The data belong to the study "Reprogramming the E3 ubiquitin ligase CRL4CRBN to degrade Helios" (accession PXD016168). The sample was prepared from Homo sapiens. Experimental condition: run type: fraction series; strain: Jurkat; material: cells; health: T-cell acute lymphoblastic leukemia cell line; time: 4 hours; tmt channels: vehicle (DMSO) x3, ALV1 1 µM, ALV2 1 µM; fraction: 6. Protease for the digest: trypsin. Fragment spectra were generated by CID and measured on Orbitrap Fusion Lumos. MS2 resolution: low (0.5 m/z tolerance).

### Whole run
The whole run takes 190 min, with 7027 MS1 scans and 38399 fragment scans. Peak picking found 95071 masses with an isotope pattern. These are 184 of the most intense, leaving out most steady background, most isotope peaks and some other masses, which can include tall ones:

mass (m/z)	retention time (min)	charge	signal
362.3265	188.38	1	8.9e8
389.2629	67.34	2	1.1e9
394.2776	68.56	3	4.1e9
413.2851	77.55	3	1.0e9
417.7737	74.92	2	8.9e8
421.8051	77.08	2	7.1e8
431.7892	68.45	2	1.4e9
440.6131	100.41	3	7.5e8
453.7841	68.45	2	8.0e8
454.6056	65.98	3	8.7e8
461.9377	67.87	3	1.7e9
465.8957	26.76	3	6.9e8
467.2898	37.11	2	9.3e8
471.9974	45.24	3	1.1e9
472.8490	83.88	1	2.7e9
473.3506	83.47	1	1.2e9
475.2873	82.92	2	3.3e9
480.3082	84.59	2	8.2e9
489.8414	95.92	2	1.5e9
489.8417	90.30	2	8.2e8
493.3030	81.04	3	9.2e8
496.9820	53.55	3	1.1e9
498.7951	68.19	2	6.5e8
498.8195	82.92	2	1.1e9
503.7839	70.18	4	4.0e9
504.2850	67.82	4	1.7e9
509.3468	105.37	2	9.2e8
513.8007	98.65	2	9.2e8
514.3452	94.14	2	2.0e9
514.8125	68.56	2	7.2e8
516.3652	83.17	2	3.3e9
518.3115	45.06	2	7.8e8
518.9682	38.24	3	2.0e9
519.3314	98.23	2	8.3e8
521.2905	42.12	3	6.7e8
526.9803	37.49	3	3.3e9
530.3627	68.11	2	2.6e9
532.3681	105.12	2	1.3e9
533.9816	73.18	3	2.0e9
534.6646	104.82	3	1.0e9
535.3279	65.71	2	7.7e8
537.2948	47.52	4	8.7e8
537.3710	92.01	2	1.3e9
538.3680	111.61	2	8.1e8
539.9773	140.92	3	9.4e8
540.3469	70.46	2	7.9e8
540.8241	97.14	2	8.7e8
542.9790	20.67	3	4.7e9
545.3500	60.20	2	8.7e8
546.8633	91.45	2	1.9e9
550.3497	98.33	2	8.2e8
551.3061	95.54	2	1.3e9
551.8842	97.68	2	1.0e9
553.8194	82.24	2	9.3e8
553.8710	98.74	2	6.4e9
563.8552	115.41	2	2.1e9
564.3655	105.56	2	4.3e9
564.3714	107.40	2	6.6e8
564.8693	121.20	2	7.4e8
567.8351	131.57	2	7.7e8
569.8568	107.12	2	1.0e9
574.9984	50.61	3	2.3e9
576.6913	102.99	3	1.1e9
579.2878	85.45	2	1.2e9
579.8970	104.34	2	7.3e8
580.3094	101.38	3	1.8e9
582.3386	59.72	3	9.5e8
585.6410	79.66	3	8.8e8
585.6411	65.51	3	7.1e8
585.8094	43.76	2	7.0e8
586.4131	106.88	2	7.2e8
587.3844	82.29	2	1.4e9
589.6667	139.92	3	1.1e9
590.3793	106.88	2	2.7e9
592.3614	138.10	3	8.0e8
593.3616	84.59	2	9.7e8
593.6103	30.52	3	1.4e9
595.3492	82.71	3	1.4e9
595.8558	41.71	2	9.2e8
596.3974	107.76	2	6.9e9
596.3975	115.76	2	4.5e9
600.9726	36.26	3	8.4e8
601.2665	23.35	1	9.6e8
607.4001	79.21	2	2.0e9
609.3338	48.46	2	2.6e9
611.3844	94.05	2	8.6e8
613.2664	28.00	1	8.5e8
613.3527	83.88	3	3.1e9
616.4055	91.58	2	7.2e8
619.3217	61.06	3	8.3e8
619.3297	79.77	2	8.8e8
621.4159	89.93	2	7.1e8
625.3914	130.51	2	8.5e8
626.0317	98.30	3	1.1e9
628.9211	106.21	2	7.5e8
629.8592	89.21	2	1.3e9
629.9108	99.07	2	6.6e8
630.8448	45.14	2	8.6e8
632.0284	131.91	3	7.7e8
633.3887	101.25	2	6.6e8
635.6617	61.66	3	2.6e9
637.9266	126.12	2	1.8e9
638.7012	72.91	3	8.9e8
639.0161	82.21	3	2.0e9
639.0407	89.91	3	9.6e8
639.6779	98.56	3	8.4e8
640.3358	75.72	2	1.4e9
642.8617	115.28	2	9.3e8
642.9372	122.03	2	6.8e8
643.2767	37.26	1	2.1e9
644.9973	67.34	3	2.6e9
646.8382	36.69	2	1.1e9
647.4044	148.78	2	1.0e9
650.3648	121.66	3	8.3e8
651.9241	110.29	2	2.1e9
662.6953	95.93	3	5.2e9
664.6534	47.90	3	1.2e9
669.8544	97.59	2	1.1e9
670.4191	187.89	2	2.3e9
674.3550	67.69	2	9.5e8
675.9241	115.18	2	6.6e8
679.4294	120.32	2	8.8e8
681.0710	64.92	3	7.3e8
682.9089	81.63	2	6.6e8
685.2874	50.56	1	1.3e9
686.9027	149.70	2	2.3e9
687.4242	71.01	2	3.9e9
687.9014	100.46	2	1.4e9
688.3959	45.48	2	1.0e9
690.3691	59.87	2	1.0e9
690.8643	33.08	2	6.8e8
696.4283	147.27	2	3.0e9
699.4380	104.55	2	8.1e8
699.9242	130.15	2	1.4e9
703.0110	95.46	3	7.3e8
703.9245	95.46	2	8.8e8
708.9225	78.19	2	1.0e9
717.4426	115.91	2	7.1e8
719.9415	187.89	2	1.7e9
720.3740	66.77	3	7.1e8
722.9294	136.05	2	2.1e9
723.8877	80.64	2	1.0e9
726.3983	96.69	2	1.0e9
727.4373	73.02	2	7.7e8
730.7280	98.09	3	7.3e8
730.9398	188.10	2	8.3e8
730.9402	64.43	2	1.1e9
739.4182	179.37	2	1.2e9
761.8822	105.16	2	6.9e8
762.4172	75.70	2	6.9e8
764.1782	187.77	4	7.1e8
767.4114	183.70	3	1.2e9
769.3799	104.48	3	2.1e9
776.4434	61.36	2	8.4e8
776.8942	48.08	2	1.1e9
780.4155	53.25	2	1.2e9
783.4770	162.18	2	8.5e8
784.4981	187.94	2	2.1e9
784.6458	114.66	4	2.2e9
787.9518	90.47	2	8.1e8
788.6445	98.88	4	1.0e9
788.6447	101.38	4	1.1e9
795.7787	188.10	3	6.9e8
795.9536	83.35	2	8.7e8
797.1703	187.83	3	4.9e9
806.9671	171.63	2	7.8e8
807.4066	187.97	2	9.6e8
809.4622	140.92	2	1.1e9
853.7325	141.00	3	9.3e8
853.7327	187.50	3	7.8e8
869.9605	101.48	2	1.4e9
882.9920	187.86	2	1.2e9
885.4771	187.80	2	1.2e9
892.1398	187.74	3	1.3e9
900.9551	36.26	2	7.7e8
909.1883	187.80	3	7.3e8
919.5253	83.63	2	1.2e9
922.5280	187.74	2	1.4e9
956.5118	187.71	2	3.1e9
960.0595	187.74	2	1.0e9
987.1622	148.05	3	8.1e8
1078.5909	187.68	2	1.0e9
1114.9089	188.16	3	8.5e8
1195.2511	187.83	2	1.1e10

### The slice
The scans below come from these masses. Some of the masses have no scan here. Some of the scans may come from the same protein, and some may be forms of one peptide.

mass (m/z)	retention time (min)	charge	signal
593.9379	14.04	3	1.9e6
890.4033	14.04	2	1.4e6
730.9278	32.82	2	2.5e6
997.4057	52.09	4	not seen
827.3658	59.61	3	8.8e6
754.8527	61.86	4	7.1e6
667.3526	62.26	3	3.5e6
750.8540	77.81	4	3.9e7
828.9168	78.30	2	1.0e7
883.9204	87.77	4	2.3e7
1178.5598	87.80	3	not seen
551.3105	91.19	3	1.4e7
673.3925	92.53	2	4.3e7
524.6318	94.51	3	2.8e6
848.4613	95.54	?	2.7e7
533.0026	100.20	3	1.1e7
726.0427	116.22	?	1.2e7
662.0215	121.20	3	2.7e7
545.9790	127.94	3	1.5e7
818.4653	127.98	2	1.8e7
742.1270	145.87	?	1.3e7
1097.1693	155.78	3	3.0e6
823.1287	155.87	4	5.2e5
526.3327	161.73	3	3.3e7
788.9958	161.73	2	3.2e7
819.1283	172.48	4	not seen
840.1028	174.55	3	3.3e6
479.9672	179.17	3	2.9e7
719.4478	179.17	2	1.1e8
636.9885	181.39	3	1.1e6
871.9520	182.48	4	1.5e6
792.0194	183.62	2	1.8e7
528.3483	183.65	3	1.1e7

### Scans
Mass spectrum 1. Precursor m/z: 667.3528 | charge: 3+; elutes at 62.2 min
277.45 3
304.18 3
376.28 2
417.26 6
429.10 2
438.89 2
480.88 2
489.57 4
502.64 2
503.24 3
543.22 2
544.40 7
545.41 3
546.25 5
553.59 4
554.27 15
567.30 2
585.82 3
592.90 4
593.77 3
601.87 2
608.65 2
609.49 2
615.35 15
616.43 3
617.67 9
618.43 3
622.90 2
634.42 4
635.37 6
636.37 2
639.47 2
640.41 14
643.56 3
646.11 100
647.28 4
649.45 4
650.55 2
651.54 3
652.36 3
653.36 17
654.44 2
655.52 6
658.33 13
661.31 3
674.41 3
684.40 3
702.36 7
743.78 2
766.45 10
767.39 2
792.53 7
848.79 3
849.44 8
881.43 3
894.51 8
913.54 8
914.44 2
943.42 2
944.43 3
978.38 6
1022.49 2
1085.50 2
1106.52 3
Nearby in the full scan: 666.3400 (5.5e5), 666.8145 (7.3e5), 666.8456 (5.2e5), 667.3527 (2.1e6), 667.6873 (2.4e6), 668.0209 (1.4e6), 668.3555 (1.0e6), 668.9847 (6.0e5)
Leading candidate: (tmt)-SNLASM(ox)EQQIVHLER
Conf.: firm
Peak assignments:
653.36 y5
554.27 y4
615.35 b4
766.45 y6
617.67 b9²⁺
894.51 y7
913.54 b14²⁺
849.44 b6
544.40 b3
702.36 b5
792.53 b12²⁺
417.26 y3
978.38 b7
635.37 y5-H2O
304.18 y2
616.43 b4 isotope
545.41 b3 isotope
1106.52 b8
767.39 y6 isotope
1022.49 y8
654.44 y5 isotope

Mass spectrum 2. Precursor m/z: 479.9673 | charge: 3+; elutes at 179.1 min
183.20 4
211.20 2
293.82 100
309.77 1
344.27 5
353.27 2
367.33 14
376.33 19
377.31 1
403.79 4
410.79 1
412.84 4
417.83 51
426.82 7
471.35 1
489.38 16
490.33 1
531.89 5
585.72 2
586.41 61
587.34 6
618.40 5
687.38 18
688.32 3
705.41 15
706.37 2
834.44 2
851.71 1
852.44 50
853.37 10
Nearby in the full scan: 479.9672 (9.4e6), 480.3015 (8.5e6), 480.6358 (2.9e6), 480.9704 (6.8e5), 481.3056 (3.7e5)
Leading candidate: (tmt)-QLFSFPIK(tmt)
Conf.: firm
Peak assignments:
293.82 y3²⁺
586.41 y3
417.83 b5-H2O²⁺
852.44 b5
376.33 y1
687.38 b4-H2O
489.38 y2
705.41 b4
367.33 y4²⁺
853.37 b5 isotope
426.82 b5²⁺
587.34 y3 isotope
344.27 b4-H2O²⁺
618.40 b3
688.32 b4-H2O isotope
834.44 b5-H2O
353.27 b4²⁺
706.37 b4 isotope
490.33 y2 isotope
377.31 y1 isotope

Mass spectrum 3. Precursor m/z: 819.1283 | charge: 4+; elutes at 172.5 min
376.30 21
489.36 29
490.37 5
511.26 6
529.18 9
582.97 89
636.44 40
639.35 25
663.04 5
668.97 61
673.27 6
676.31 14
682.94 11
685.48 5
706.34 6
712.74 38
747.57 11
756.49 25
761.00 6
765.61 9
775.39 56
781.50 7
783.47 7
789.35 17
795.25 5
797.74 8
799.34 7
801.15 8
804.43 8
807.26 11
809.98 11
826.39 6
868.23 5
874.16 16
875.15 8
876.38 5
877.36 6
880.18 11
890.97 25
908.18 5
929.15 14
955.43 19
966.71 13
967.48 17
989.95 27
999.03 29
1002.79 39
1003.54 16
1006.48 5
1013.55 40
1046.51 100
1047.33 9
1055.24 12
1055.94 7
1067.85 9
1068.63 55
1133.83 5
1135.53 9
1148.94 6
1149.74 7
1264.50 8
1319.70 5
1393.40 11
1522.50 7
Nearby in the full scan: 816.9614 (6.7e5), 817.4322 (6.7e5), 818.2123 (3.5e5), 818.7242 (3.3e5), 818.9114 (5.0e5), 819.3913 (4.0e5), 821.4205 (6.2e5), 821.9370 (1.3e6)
Leading candidate: (tmt)-MEEEEEEEEEEEESLPGC(cam)TLFIK(tmt)
Conf.: firm
Peak assignments:
1046.51 b15-H2O²⁺
582.97 y8²⁺
636.44 y3
489.36 y2
999.03 b14²⁺
989.95 b14-H2O²⁺
890.97 b12²⁺
639.35 y9²⁺
376.30 y1
955.43 b13²⁺
1055.24 b15²⁺
1393.40 b21²⁺ or b9
682.94 y10²⁺
747.57 y11²⁺
1067.85 y7
1135.53 b7
1264.50 b8
1522.50 b10
877.36 b5
826.39 b11²⁺
1006.48 b6

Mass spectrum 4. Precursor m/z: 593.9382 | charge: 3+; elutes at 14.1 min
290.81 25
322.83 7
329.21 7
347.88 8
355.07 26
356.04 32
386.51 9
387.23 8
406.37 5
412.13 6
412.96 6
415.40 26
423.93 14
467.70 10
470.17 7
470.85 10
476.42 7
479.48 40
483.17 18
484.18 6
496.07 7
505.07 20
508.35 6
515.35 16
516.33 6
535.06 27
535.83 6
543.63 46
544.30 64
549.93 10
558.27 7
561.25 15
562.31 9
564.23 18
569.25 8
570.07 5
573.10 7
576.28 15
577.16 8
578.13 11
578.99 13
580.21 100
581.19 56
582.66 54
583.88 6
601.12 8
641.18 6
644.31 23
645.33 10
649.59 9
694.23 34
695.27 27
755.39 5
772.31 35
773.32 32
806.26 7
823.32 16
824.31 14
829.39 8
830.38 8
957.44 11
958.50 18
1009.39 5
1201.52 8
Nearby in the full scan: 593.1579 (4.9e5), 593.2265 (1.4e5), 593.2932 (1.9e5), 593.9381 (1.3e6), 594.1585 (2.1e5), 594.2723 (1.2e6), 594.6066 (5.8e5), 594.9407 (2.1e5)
Leading candidate: (tmt)-VGEEQGQENPPDHD
Conf.: firm
Peak assignments:
580.21 y5
543.63 b8²⁺
479.48 b7²⁺
772.31 b5
694.23 y6
290.81 y5²⁺
644.31 b4
505.07 y9²⁺
483.17 y4
515.35 b3
823.32 y7
957.44 b7
645.33 b4 isotope
649.59 b10²⁺
829.39 b6
347.88 y6²⁺
601.12 b9²⁺
476.42 y8²⁺
329.21 b1
806.26 y7-NH3
470.17 b7-H2O²⁺
412.13 y7²⁺
484.18 y4 isotope
516.33 b3 isotope

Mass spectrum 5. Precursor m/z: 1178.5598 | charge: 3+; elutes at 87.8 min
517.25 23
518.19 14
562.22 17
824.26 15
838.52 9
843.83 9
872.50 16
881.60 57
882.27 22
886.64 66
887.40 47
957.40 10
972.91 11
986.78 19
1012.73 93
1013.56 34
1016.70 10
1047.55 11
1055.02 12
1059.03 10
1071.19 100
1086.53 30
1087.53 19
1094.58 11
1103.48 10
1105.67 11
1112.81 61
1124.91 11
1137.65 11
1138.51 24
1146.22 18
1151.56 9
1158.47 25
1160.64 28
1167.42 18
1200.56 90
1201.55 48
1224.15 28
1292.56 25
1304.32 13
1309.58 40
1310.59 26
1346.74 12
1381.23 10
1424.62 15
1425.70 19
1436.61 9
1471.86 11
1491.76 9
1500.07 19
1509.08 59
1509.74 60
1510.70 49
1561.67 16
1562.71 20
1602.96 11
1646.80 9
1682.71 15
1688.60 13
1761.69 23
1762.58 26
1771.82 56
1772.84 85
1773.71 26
Leading candidate: (tmt)-VGEEQGQENPPDHDPIHDQSWYLDQTLR picked at isotope +1
Conf.: good
Peak assignments:
1012.73 y16²⁺
1200.56 b9
886.64 y14²⁺
1112.81 b18²⁺
1509.74 y25²⁺ or b12
1509.08 b24²⁺
881.60 b14²⁺
1771.82 y14
1201.55 b9 isotope
1309.58 y10
1086.53 b8
1224.15 y20²⁺
1310.59 y10 isotope
1762.58 b14 isotope
1292.56 y10-NH3
517.25 y4
1761.69 b14
1087.53 b8 isotope
986.78 b16²⁺
1167.42 y19²⁺ or b19-H2O²⁺
1561.67 y12
872.50 b14-H2O²⁺
1424.62 y11
1055.02 b17²⁺
1094.58 y8
1602.96 y27²⁺
1381.23 y23²⁺
957.40 b7
1103.48 b18-H2O²⁺
1646.80 b13

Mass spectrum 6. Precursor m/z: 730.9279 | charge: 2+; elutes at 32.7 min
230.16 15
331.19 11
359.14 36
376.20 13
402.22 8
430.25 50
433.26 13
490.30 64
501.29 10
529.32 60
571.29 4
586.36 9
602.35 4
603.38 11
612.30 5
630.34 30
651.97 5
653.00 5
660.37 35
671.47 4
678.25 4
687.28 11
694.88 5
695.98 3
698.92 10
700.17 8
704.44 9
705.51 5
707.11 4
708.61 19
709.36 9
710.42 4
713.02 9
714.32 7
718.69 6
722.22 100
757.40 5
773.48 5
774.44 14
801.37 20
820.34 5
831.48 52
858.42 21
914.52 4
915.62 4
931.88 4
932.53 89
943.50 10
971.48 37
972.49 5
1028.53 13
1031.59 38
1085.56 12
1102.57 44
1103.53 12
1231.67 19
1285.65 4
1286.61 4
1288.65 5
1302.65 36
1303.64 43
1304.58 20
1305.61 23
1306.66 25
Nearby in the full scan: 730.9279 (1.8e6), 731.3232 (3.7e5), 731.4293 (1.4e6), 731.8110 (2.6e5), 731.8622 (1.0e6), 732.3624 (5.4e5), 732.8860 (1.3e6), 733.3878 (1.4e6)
Leading candidate: (tmt)-EAVTGNGIGGK(tmt)
Conf.: firm
Peak assignments:
722.22 parent-H2O²⁺
932.53 y8
490.30 y3
529.32 b3
831.48 y7
430.25 b2
1102.57 y10
1031.59 y9
971.48 b8
359.14 b1
660.37 y5
630.34 b4
858.42 b7
801.37 b6
774.44 y6
1028.53 b9
433.26 y2
376.20 y1
1103.53 y10 isotope
1085.56 b10
687.28 b5
331.19 a1
603.38 y4
943.50 a8
501.29 a3
586.36 y4-NH3
402.22 a2
972.49 b8 isotope
757.40 y6-NH3
773.48 a6
612.30 b4-H2O
915.62 y8-NH3
914.52 y8-H2O
602.35 a4

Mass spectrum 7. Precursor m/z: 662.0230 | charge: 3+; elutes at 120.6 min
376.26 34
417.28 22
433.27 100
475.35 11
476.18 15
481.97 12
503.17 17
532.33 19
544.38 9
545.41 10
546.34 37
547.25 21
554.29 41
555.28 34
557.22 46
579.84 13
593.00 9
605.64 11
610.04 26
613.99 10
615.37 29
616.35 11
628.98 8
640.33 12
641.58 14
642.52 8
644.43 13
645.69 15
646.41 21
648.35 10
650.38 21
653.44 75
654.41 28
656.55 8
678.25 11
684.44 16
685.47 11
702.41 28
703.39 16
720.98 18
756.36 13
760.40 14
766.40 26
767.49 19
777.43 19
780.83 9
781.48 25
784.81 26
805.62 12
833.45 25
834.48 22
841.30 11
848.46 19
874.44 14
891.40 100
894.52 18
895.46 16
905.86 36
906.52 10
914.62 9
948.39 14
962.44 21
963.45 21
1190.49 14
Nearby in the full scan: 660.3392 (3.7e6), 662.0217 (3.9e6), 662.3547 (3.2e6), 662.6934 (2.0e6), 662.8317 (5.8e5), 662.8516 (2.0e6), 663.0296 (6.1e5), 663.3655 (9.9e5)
Relative to scan 1, the neutral mass is about 15.99 Da lighter. Shared peaks include that scan's b3, b4, b5, y3, y4, y5, y6 and y7. Shifted by that mass, divided by the ion's charge: scan 1's b6 to 833.45, b7 to 962.44, b9²⁺ to 610.04, b14²⁺ to 905.86.
Leading candidate: (tmt)-SNLASMEQQIVHLER
Conf.: firm
Peak assignments:
653.44 y5
554.29 y4
905.86 b14²⁺
615.37 b4
654.41 y5 isotope
702.41 b5
766.40 y6
610.04 b9²⁺
833.45 b6
417.28 y3
962.44 b7
777.43 y13²⁺
894.52 y7
720.98 y12²⁺
703.39 b5 isotope
684.44 b5-H2O
481.97 b7²⁺
616.35 b4 isotope
544.38 b3

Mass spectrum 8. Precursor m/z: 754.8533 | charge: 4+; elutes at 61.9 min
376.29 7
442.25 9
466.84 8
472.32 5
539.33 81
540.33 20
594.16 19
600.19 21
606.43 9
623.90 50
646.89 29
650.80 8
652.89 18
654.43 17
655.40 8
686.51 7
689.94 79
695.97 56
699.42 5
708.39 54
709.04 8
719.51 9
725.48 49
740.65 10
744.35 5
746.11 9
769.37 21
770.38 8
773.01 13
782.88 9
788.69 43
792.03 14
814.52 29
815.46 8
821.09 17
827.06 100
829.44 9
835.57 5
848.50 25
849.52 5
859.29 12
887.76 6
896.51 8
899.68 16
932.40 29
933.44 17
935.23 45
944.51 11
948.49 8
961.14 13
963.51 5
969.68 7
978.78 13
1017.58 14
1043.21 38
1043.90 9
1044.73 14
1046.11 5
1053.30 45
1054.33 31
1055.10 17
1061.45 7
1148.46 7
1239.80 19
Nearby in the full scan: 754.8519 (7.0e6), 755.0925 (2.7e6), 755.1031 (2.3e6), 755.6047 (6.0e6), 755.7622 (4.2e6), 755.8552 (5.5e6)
Leading candidate: (tmt)-AHGGPNFM(ox)MHSGISQASEYDDPPGLR
Conf.: tentative
Other candidates: (tmt)-AHGGPNFMM(ox)HSGISQASEYDDPPGLR, tentative
Peak assignments, taking the likeliest candidate:
539.33 y5
695.97 b18³⁺
623.90 b16³⁺
935.23 b16²⁺
788.69 b20³⁺
1043.21 b18²⁺
932.40 y8
600.19 b15³⁺
769.37 y7
540.33 y5 isotope
1239.80 b21²⁺
652.89 b17³⁺
654.43 y6
933.44 y8 isotope
899.68 b15²⁺
792.03 b13²⁺
978.78 b17²⁺
859.29 b22³⁺
442.25 y4
709.04 y13-H2O²⁺
655.40 y6 isotope
770.38 y7 isotope
466.84 y8²⁺
1148.46 y10
969.68 b17-H2O²⁺
1061.45 y9

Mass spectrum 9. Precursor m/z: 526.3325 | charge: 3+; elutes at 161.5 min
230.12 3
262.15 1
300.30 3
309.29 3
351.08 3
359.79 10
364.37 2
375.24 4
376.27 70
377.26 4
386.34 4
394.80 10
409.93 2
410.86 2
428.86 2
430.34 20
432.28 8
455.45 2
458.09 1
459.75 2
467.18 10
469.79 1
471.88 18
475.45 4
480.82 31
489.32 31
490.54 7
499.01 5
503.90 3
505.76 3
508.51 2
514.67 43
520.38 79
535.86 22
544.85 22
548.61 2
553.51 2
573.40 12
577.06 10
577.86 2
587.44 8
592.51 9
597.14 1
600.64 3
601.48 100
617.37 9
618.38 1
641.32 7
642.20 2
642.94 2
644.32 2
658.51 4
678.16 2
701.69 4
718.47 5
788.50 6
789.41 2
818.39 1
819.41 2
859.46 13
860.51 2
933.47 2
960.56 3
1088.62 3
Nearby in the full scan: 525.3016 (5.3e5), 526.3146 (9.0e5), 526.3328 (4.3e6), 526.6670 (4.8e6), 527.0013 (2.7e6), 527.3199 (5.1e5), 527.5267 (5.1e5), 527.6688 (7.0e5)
Leading candidate: (tmt)-LALNFATQIK(tmt)
Conf.: firm
Peak assignments:
601.48 b9²⁺
520.38 parent-H2O³⁺
376.27 y1
480.82 b7²⁺
489.32 y2
535.86 b8-H2O²⁺
544.85 b8²⁺
430.34 b6²⁺
471.88 b7-H2O²⁺
859.46 b6
573.40 y8-H2O²⁺
359.79 y4²⁺
394.80 b5²⁺
592.51 b9-H2O²⁺
617.37 y3
641.32 b4
788.50 b5
718.47 y4
377.26 y1 isotope
1088.62 b8
309.29 y3²⁺
960.56 b7
459.75 y6-H2O²⁺
642.20 b4 isotope
860.51 b6 isotope
618.38 y3 isotope

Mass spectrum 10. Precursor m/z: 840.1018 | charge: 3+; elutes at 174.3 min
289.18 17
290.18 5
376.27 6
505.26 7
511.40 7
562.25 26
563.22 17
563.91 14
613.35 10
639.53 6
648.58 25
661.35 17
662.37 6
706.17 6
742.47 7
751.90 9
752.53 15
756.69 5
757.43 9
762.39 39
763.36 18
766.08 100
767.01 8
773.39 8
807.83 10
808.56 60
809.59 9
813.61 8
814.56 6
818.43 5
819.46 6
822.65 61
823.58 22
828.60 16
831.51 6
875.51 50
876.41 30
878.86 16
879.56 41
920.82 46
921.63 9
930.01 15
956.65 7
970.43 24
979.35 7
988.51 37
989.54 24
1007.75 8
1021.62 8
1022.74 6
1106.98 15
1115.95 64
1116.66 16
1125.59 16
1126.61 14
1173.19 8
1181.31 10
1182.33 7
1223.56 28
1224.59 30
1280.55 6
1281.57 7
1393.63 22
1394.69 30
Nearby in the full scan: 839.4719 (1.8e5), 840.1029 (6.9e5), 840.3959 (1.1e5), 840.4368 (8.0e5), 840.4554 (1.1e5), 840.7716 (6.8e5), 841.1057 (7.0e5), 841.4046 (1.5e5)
Leading candidate: (tmt)-VNGLC(cam)FTSDGLHLLTVGTDNR
Conf.: firm
Peak assignments:
766.08 b12²⁺
1115.95 b19²⁺
822.65 b13²⁺
875.51 y8
762.39 y7
988.51 y9
876.41 y8 isotope
1223.56 b9
562.25 y5
648.58 y12²⁺
989.54 y9 isotope
1393.63 b11
763.36 y7 isotope
289.18 y2
661.35 y6
878.86 b14²⁺
1125.59 y10
613.35 b4
813.61 b13-H2O²⁺
773.39 b5
1021.62 b7
1007.75 b17²⁺
505.26 y4
511.40 b7²⁺
662.37 y6 isotope
1280.55 b10
1022.74 b7 isotope
639.53 y12-H2O²⁺
706.17 y13²⁺

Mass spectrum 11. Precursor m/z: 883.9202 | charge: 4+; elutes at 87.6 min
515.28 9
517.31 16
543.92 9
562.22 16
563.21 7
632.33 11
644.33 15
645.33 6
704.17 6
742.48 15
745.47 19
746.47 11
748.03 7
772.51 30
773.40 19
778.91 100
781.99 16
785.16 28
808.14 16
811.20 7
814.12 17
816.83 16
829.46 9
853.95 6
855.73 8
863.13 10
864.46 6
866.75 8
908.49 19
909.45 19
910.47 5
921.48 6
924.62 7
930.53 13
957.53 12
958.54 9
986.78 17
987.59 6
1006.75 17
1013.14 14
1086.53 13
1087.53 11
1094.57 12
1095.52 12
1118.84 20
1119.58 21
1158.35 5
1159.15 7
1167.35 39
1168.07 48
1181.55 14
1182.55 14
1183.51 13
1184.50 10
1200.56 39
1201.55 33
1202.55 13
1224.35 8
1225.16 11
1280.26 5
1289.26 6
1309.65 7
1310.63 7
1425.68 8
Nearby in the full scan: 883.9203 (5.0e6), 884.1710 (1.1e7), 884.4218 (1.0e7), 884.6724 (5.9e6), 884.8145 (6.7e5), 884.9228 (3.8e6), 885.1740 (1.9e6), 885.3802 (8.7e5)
Relative to scan 4, this peptide measures about 1752.86 Da heavier. Shared peaks include that scan's b3, b4, b6 and b7. Shifted by that mass, divided by the ion's charge: that scan's y5²⁺ to 1167.35 (y19²⁺ here), y6²⁺ to 1224.35 (y20²⁺ here).
Leading candidate: (tmt)-VGEEQGQENPPDHDPIHDQSWYLDQTLR
Conf.: firm
Peak assignments:
1200.56 b9
1167.35 y19²⁺
1201.55 b9 isotope
1118.84 y18²⁺
908.49 y7
745.47 y6
986.78 b16²⁺
517.31 y4
644.33 b4
1182.55 b9-H2O
1181.55 y9
1086.53 b8
1094.57 y8
957.53 b7
632.33 y5
746.47 y6 isotope
1087.53 b8 isotope
958.54 b7 isotope
515.28 b3
829.46 b6
1224.35 y20²⁺
1309.65 y10
1310.63 y10 isotope
645.33 b4 isotope

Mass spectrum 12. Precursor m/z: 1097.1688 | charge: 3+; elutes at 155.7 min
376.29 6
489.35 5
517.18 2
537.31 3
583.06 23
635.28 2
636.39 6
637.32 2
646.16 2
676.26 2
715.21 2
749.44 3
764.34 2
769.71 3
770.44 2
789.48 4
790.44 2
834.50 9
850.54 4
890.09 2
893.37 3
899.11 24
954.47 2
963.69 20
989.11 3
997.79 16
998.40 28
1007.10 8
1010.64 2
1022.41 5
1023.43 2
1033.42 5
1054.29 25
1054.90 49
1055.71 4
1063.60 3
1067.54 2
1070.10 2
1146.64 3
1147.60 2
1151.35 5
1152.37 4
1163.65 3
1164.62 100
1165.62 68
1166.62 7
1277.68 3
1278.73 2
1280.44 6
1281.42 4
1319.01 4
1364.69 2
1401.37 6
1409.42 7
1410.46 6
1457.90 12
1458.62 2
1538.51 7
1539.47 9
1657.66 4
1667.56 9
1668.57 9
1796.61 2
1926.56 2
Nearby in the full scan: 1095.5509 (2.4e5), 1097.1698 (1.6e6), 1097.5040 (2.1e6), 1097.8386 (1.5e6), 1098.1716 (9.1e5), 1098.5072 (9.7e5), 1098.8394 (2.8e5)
Compared with scan 3, this peptide measures about 16.00 Da heavier. The peaks in common include that scan's y1, y2, y3, y7 and y8²⁺. Moved by the same mass: that scan's b5 to 893.37, b6 to 1022.41, b7 to 1151.35, b8 to 1280.44, b10 to 1538.51.
Leading candidate: (tmt)-M(ox)EEEEEEEEEEEESLPGC(cam)TLFIK(tmt)
Conf.: firm
Peak assignments:
1164.62 y8
1165.62 y8 isotope
1054.90 b15-H2O²⁺
899.11 b12²⁺
583.06 y8²⁺
963.69 b13²⁺
997.79 b14-H2O²⁺
1457.90 b22²⁺
1667.56 b11
1539.47 b10 isotope
1668.57 b11 isotope
834.50 b11²⁺
1007.10 b14²⁺
1538.51 b10
1409.42 b9
636.39 y3
376.29 y1
1280.44 b8
1410.46 b9 isotope
1151.35 b7
489.35 y2
1022.41 b6
1152.37 b7 isotope
850.54 y5
1281.42 b8 isotope
1277.68 y9
1063.60 b15²⁺
1146.64 y8-H2O
769.71 b10²⁺
893.37 b5
749.44 y4
954.47 b13-H2O²⁺
1067.54 y7
1364.69 y10
1070.10 y16²⁺
1278.73 y9 isotope
637.32 y3 isotope
635.28 b3
1023.43 b6 isotope
764.34 b4
1796.61 b12

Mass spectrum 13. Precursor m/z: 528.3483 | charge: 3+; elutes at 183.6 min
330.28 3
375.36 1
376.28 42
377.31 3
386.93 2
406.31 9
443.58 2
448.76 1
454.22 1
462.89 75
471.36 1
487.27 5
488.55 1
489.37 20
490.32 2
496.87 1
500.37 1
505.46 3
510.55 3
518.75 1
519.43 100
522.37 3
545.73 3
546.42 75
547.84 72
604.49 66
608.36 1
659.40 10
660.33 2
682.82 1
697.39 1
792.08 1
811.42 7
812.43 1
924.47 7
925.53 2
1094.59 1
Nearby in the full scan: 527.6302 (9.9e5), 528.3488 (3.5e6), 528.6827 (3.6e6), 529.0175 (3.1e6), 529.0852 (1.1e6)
Leading candidate: (tmt)-SAVPLNLIGLK(tmt)
Conf.: firm
Peak assignments:
519.43 b8²⁺
462.89 b7²⁺
546.42 y3
547.84 b9²⁺
604.49 b10²⁺
376.28 y1
489.37 y2
659.40 y4
406.31 b6²⁺
811.42 b6
924.47 b7
487.27 b3
377.31 y1 isotope
330.28 y4²⁺
522.37 parent-H2O³⁺
510.55 b8-H2O²⁺
490.32 y2 isotope
925.53 b7 isotope
660.33 y4 isotope
812.43 b6 isotope
697.39 b5

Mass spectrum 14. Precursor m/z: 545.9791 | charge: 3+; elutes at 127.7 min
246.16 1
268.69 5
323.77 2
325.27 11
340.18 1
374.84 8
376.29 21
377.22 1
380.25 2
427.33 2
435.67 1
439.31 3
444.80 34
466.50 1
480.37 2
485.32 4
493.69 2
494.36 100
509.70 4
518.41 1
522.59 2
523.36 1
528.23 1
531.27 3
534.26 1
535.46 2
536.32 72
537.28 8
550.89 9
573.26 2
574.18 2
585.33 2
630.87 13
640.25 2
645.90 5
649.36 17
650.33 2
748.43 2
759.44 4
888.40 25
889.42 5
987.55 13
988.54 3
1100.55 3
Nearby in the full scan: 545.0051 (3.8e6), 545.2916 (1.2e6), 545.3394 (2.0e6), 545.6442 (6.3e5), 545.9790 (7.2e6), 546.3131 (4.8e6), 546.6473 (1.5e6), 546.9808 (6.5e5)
Leading candidate: (tmt)-MSTPIEVLC(cam)K(tmt)
Conf.: firm
Peak assignments:
494.36 b7²⁺
536.32 y2
444.80 b6²⁺
888.40 b6
376.29 y1
649.36 y3
987.55 b7
630.87 b9²⁺
325.27 y3²⁺
550.89 b8²⁺
374.84 y4²⁺
537.28 y2 isotope
268.69 y2²⁺
889.42 b6 isotope
485.32 b7-H2O²⁺
759.44 b5
439.31 y5²⁺
988.54 b7 isotope
531.27 b3-H2O
1100.55 b8
748.43 y4
380.25 b5²⁺
535.46 y7-H2O²⁺
650.33 y3 isotope
377.22 y1 isotope

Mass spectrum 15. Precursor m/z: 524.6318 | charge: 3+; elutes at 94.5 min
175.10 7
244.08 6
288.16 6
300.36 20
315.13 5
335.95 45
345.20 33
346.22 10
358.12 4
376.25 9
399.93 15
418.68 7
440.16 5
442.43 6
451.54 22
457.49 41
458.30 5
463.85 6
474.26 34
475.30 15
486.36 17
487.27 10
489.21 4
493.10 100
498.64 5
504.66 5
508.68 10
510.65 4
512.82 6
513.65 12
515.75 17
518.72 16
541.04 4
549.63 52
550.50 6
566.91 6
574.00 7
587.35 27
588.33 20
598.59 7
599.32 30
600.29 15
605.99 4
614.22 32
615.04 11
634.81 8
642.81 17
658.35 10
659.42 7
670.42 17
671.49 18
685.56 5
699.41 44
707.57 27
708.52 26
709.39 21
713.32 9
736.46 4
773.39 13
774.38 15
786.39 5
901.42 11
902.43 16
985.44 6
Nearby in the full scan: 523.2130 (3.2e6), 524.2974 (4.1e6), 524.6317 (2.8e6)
Leading candidate: (tmt)-QQLAQDALEGLR picked at isotope +1
Conf.: good
Peak assignments:
493.10 b7²⁺
549.63 b8²⁺
335.95 b4²⁺
457.49 b6²⁺
474.26 y4
345.20 y3
614.22 b9²⁺
599.32 b3
587.35 y5
451.54 y8²⁺
300.36 b3²⁺
670.42 b4
486.36 b2
642.81 b10²⁺
399.93 b5²⁺
600.29 b3 isotope
475.30 y4 isotope
773.39 y7
901.42 y8
658.35 y6
175.10 y1
288.16 y2
358.12 b1

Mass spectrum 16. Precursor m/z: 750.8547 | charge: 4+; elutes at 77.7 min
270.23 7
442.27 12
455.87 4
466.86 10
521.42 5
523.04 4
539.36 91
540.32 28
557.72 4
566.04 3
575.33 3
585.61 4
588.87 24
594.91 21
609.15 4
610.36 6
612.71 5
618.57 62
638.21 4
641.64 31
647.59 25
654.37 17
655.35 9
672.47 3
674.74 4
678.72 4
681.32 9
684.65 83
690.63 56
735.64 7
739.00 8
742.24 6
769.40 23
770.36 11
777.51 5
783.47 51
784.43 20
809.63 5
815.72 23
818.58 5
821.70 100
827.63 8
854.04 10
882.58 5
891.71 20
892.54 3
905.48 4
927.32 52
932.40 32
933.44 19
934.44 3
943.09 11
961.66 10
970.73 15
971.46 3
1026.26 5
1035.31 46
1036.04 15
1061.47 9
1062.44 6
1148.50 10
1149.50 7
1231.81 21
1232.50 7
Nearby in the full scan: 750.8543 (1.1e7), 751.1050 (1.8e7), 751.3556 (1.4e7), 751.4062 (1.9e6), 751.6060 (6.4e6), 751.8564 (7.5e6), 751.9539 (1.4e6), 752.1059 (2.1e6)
Leading candidate: (tmt)-AHGGPNFMMHSGISQASEYDDPPGLR
Conf.: firm
Peak assignments:
821.70 b21³⁺
539.36 y5
618.57 b16³⁺
690.63 b18³⁺
927.32 b16²⁺
783.47 b20³⁺ or b13²⁺
1035.31 b18²⁺
932.40 y8
540.32 y5 isotope
647.59 b17³⁺
769.40 y7
594.91 b15³⁺
1231.81 b21²⁺
891.71 b15²⁺
933.44 y8 isotope
654.37 y6
970.73 b17²⁺
442.27 y4
770.36 y7 isotope
943.09 b25³⁺
854.04 b22³⁺
466.86 y8²⁺
961.66 b17-H2O²⁺
1148.50 y10
1061.47 y9
827.63 b14²⁺
1149.50 y10 isotope
1062.44 y9 isotope
818.58 b14-H2O²⁺
455.87 b7²⁺
971.46 y18-H2O²⁺

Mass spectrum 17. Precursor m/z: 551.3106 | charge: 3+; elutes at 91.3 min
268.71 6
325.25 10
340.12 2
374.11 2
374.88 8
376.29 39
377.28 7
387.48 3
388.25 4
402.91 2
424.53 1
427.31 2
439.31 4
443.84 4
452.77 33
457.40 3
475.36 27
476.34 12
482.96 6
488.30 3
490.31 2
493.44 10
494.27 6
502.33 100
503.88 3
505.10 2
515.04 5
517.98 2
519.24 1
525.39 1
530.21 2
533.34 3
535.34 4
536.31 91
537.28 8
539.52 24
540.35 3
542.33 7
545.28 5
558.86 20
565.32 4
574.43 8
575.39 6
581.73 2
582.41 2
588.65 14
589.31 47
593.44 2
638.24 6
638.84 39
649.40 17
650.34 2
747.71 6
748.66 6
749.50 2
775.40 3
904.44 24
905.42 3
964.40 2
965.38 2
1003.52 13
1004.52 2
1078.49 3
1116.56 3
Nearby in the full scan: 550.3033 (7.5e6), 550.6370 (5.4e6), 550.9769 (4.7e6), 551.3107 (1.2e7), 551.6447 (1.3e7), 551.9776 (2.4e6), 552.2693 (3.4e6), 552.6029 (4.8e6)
Against scan 14, the neutral mass is about 15.99 Da heavier. Recurring here: that scan's y1, y2, y2²⁺, y3, y3²⁺ and y5²⁺. Shifted by that mass, divided by the ion's charge: scan 14's b5 to 775.40, b5²⁺ to 388.25, b6 to 904.44, b6²⁺ to 452.77, b7 to 1003.52.
Leading candidate: (tmt)-M(ox)STPIEVLC(cam)K(tmt)
Conf.: firm
Peak assignments:
502.33 b7²⁺
536.31 y2
376.29 y1
638.84 b9²⁺ or y9²⁺
452.77 b6²⁺
904.44 b6
558.86 b8²⁺
649.40 y3
1003.52 b7
493.44 b7-H2O²⁺
325.25 y3²⁺
268.71 y2²⁺
565.32 b3
388.25 b5²⁺
439.31 y5²⁺
775.40 b5
905.42 b6 isotope
1116.56 b8
1004.52 b7 isotope
650.34 y3 isotope

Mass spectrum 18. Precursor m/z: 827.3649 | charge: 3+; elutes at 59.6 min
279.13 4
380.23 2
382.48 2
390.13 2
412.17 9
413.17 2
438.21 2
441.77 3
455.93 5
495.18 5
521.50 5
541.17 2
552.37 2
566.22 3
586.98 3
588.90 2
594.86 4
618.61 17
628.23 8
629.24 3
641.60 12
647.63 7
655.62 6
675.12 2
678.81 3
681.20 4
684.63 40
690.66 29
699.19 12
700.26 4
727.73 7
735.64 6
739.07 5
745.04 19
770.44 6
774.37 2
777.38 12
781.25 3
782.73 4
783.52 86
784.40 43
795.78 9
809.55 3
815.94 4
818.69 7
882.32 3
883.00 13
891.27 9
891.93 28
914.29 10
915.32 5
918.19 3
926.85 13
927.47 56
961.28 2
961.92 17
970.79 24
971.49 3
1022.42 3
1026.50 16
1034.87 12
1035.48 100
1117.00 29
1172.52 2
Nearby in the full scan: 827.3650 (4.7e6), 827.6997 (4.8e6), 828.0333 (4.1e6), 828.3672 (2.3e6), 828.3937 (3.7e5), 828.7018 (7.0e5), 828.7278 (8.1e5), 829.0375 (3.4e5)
Against scan 16, the neutral mass is about 520.32 Da lighter. Shared peaks include that scan's b15²⁺, b16²⁺, b16³⁺, b17²⁺ and b18²⁺. Shifted by that mass: that scan's y8 to 412.17 (y3 here), y9 to 541.17 (y4 here), y10 to 628.23 (y5 here).
Leading candidate: (tmt)-AHGGPNFMMHSGISQASEYDD
Conf.: firm
Peak assignments:
1035.48 b18²⁺
783.52 b20³⁺ or b13²⁺
1117.00 b19²⁺
690.66 b18³⁺ or b11-NH3²⁺
970.79 b17²⁺
745.04 b19³⁺
618.61 b16³⁺
961.92 b17-NH3²⁺ or b17-H2O²⁺
926.85 b16²⁺
699.19 y6
914.29 y8
891.27 b15²⁺
412.17 y3
628.23 y5
915.32 y8 isotope
495.18 b3
681.20 y6-H2O
700.26 y6 isotope
629.24 y5 isotope
438.21 b2
1172.52 b9
541.17 y4
413.17 y3 isotope
552.37 b4

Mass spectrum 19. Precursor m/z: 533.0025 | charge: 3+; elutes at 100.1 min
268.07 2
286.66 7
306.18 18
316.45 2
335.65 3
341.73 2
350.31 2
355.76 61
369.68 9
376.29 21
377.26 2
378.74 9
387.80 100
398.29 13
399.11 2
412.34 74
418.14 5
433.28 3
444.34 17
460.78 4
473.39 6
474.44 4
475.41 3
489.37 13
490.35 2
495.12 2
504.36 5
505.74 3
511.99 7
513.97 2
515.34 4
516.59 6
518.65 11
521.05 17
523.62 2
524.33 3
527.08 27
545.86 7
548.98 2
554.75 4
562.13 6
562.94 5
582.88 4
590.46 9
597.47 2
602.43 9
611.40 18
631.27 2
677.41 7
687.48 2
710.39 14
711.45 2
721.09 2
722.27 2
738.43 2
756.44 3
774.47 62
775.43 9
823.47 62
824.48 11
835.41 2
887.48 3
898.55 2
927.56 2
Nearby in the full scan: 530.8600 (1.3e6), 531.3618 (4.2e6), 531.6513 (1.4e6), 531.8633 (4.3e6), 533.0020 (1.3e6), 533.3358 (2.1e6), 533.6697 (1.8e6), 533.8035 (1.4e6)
Leading candidate: (tmt)-MLHVLPSTIK(tmt)
Conf.: firm
Peak assignments:
387.80 y5²⁺
412.34 b5²⁺
774.47 y5
823.47 b5
355.76 b4²⁺
527.08 parent-H2O³⁺
376.29 y1
611.40 b3 or b9²⁺
306.18 b3²⁺
444.34 y6²⁺
710.39 b4
489.37 y2
824.48 b5 isotope
590.46 y3
775.43 y5 isotope
378.74 y5-H2O²⁺
602.43 b9-H2O²⁺
677.41 y4
504.36 b7²⁺
460.78 b6²⁺
887.48 y6
756.44 y5-H2O
490.35 y2 isotope
377.26 y1 isotope
711.45 b4 isotope

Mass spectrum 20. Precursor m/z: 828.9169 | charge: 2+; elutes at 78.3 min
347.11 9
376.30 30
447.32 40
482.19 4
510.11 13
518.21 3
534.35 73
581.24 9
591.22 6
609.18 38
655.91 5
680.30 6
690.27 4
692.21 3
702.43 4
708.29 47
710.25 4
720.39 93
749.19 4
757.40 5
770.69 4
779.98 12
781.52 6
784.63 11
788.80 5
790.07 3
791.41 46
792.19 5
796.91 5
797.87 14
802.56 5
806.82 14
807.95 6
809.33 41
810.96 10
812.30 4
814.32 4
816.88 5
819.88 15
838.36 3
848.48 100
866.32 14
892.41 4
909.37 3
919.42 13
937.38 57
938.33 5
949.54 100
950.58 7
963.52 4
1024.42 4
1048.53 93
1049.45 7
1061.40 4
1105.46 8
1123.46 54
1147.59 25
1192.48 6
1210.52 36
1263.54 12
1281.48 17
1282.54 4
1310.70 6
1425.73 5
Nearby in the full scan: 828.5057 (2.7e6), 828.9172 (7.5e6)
Leading candidate: C(cam)ADYVVTGAWSAK(tmt)
Conf.: firm
Peak assignments:
848.48 y6
949.54 y7
1048.53 y8
720.39 y4
534.35 y3
937.38 b9
1123.46 b10
708.29 b6
791.41 y5
809.33 b7
447.32 y2
609.18 b5
1210.52 b11
376.30 y1
1147.59 y9
1281.48 b12
819.88 parent-H2O²⁺
866.32 b8
510.11 b4
919.42 b9-H2O
1263.54 b12-H2O
347.11 b3
581.24 a5
1105.46 b10-H2O
1049.45 y8 isotope
950.58 y7 isotope
1192.48 b11-H2O
680.30 a6
591.22 b5-H2O
1310.70 y10
1425.73 y11
938.33 b9 isotope
655.91 y10²⁺
482.19 a4
690.27 b6-H2O
702.43 y4-H2O
1282.54 b12 isotope
838.36 a8
909.37 a9

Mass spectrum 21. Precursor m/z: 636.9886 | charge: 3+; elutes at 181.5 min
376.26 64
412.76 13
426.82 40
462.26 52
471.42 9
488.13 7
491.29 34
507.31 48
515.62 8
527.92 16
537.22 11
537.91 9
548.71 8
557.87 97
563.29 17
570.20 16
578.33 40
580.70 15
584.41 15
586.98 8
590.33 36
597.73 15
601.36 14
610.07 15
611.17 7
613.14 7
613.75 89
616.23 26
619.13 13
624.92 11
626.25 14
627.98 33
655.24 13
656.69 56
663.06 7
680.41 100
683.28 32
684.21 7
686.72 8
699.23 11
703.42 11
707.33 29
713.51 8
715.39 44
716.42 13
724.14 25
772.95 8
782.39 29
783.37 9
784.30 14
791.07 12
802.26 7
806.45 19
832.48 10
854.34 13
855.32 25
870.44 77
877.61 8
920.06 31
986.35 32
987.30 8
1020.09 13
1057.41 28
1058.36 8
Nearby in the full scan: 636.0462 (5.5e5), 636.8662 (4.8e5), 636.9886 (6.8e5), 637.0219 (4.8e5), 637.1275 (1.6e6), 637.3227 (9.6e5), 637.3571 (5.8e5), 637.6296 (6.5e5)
Leading candidate: (tmt)-QLIMHAMAEWYMR
Conf.: firm
Peak assignments:
462.26 b6²⁺
715.39 b4
426.82 b5²⁺
627.98 b9²⁺
986.35 y7
1057.41 y8
855.32 y6
563.29 b8²⁺
527.92 b7²⁺
584.41 b3
597.73 y9²⁺
784.30 y5
655.24 y4
716.42 b4 isotope
471.42 b2
987.30 y7 isotope
1058.36 y8 isotope
663.06 y10²⁺
802.26 b11²⁺

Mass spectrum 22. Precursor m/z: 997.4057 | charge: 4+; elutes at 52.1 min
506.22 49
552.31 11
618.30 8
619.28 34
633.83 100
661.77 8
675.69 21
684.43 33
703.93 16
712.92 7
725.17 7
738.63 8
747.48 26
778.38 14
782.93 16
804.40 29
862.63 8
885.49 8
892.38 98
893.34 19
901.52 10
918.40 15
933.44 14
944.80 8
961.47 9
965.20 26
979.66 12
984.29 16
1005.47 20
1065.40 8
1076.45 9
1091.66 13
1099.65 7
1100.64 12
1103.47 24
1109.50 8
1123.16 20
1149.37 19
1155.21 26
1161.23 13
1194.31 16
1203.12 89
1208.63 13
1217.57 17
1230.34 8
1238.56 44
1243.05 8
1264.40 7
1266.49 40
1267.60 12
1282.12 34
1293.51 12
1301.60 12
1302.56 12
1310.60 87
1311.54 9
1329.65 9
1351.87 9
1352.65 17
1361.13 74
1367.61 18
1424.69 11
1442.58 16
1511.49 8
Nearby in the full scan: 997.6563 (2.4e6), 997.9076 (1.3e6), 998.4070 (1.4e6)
Leading candidate: (tmt)-VC(cam)EC(cam)NPNYTGSAC(cam)DC(cam)SLDTSTC(cam)EASNGQIC(cam)NGR
Conf.: firm
Peak assignments:
633.83 b8²⁺
892.38 b5
1203.12 y21²⁺
1310.60 y24²⁺
1361.13 y25²⁺
506.22 y4
1238.56 y22²⁺
1266.49 b8
619.28 y5
1282.12 y23²⁺
684.43 b9²⁺
804.40 y7
747.48 y6
1103.47 b7
1005.47 y9
1123.16 y20²⁺
893.34 b5 isotope
1367.61 b9
1217.57 b19²⁺
1442.58 y26²⁺
918.40 y8
778.38 b4
1208.63 b19-H2O²⁺
1267.60 b8 isotope
1301.60 y24-H2O²⁺
1100.64 b17-H2O²⁺
1424.69 b10
961.47 a6
1076.45 y10
885.49 y16²⁺
1065.40 y19²⁺
1109.50 b17²⁺
618.30 b3
712.92 b10²⁺

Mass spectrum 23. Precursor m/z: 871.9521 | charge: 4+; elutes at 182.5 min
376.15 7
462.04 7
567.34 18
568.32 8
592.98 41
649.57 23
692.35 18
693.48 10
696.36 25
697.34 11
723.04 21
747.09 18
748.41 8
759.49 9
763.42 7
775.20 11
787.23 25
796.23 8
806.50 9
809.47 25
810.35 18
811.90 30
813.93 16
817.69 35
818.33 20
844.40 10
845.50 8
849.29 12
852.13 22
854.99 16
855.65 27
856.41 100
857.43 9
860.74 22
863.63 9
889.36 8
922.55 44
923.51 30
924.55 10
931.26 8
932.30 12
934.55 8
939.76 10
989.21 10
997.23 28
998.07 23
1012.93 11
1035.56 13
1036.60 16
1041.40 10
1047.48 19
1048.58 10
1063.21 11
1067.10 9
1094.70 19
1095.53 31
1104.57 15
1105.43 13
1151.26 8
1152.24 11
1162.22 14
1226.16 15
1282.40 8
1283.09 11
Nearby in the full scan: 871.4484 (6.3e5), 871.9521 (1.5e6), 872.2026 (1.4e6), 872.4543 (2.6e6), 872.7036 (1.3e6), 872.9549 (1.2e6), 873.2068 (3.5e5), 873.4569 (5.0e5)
Leading candidate: (tmt)-FLSDANGLHLFQM(ox)GTDSQNQILLEHAALR
Conf.: firm
Peak assignments:
922.55 y8
592.98 b9²⁺
1095.53 b18-H2O²⁺
923.51 y8 isotope
997.23 b16²⁺
696.36 y6
809.47 y7
649.57 b10²⁺
723.04 b11²⁺
1094.70 y19²⁺
1047.48 b8
567.34 y5
692.35 b4
747.09 y13²⁺
854.99 y15²⁺
1104.57 b18²⁺ or b28³⁺
1035.56 y9
697.34 y6 isotope
939.76 b15²⁺
1048.58 b8 isotope
693.48 b4 isotope
1282.40 b21²⁺
934.55 b7
568.32 y5 isotope
1151.26 y20²⁺
763.42 b5
462.04 y8²⁺

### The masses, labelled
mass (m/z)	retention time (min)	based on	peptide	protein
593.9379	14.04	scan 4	(tmt)-VGEEQGQENPPDHD	KDM3B
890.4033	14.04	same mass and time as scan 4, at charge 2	(tmt)-VGEEQGQENPPDHD	KDM3B
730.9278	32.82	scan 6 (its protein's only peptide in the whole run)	(tmt)-EAVTGNGIGGK(tmt)	CBX4 (rests on one peptide)
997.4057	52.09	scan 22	(tmt)-VC(cam)EC(cam)NPNYTGSAC(cam)DC(cam)SLDTSTC(cam)EASNGQIC(cam)NGR	ITGB1
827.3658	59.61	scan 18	(tmt)-AHGGPNFMMHSGISQASEYDD	CNOT1
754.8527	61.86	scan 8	(tmt)-AHGGPNFM(ox)MHSGISQASEYDDPPGLR (site uncertain)	CNOT1
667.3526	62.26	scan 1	(tmt)-SNLASM(ox)EQQIVHLER	DIAPH2
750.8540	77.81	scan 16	(tmt)-AHGGPNFMMHSGISQASEYDDPPGLR	CNOT1
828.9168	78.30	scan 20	C(cam)ADYVVTGAWSAK(tmt)	PSAT1
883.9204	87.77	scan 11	(tmt)-VGEEQGQENPPDHDPIHDQSWYLDQTLR	KDM3B
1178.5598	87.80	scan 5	(tmt)-VGEEQGQENPPDHDPIHDQSWYLDQTLR picked at isotope +1	KDM3B
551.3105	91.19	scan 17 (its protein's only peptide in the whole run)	(tmt)-M(ox)STPIEVLC(cam)K(tmt)	CSNK1D (or a close relative) (rests on one peptide)
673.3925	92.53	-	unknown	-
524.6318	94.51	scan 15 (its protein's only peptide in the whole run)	(tmt)-QQLAQDALEGLR picked at isotope +1	FANCG (rests on one peptide)
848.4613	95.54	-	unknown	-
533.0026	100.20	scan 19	(tmt)-MLHVLPSTIK(tmt)	RBM19
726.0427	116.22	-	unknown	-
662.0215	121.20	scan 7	(tmt)-SNLASMEQQIVHLER	DIAPH2
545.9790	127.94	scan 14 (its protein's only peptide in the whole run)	(tmt)-MSTPIEVLC(cam)K(tmt)	CSNK1D (or a close relative) (rests on one peptide)
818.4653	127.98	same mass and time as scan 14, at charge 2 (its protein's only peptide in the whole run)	(tmt)-MSTPIEVLC(cam)K(tmt)	CSNK1D (or a close relative) (rests on one peptide)
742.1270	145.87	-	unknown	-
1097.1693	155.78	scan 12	(tmt)-M(ox)EEEEEEEEEEEESLPGC(cam)TLFIK(tmt)	RBM19
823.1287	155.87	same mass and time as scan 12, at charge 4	(tmt)-M(ox)EEEEEEEEEEEESLPGC(cam)TLFIK(tmt)	RBM19
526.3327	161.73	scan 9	(tmt)-LALNFATQIK(tmt)	DIAPH2
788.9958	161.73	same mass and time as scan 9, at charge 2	(tmt)-LALNFATQIK(tmt)	DIAPH2
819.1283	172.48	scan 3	(tmt)-MEEEEEEEEEEEESLPGC(cam)TLFIK(tmt)	RBM19
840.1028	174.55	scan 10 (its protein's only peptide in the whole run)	(tmt)-VNGLC(cam)FTSDGLHLLTVGTDNR	ERCC8 (rests on one peptide)
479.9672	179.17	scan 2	(tmt)-QLFSFPIK(tmt)	CNOT1
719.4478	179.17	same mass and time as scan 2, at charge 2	(tmt)-QLFSFPIK(tmt)	CNOT1
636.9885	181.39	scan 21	(tmt)-QLIMHAMAEWYMR	CNOT1
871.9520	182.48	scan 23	(tmt)-FLSDANGLHLFQM(ox)GTDSQNQILLEHAALR	KDM3B
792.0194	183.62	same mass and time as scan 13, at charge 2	(tmt)-SAVPLNLIGLK(tmt)	PSAT1
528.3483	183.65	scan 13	(tmt)-SAVPLNLIGLK(tmt)	PSAT1

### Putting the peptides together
- Scans 1, 7 and 9: 2 peptides of Protein diaphanous homolog 2 (DIAPH2, O60879). These scans cover residues 674-683 and 914-928 of its 1101 residues.
- Scans 2, 8, 16, 18 and 21: 4 peptides of CCR4-NOT transcription complex subunit 1 (CNOT1, A5YKK6). These scans cover residues 471-478, 536-548 and 1824-1849 of its 2376 residues.
- Scans 3, 12 and 19: 2 peptides of Probable RNA-binding protein 19 (RBM19, Q9Y4C8). These scans cover residues 472-481 and 713-735 of its 960 residues.
- Scans 4, 5, 11 and 23: 3 peptides of Lysine-specific demethylase 3B (KDM3B, Q7LBC6). These scans cover residues 147-175 and 1632-1659 of its 1761 residues.
- Scans 13 and 20: 2 peptides of Phosphoserine aminotransferase (PSAT1, Q9Y617). These scans cover residues 84-94 and 98-110 of its 370 residues.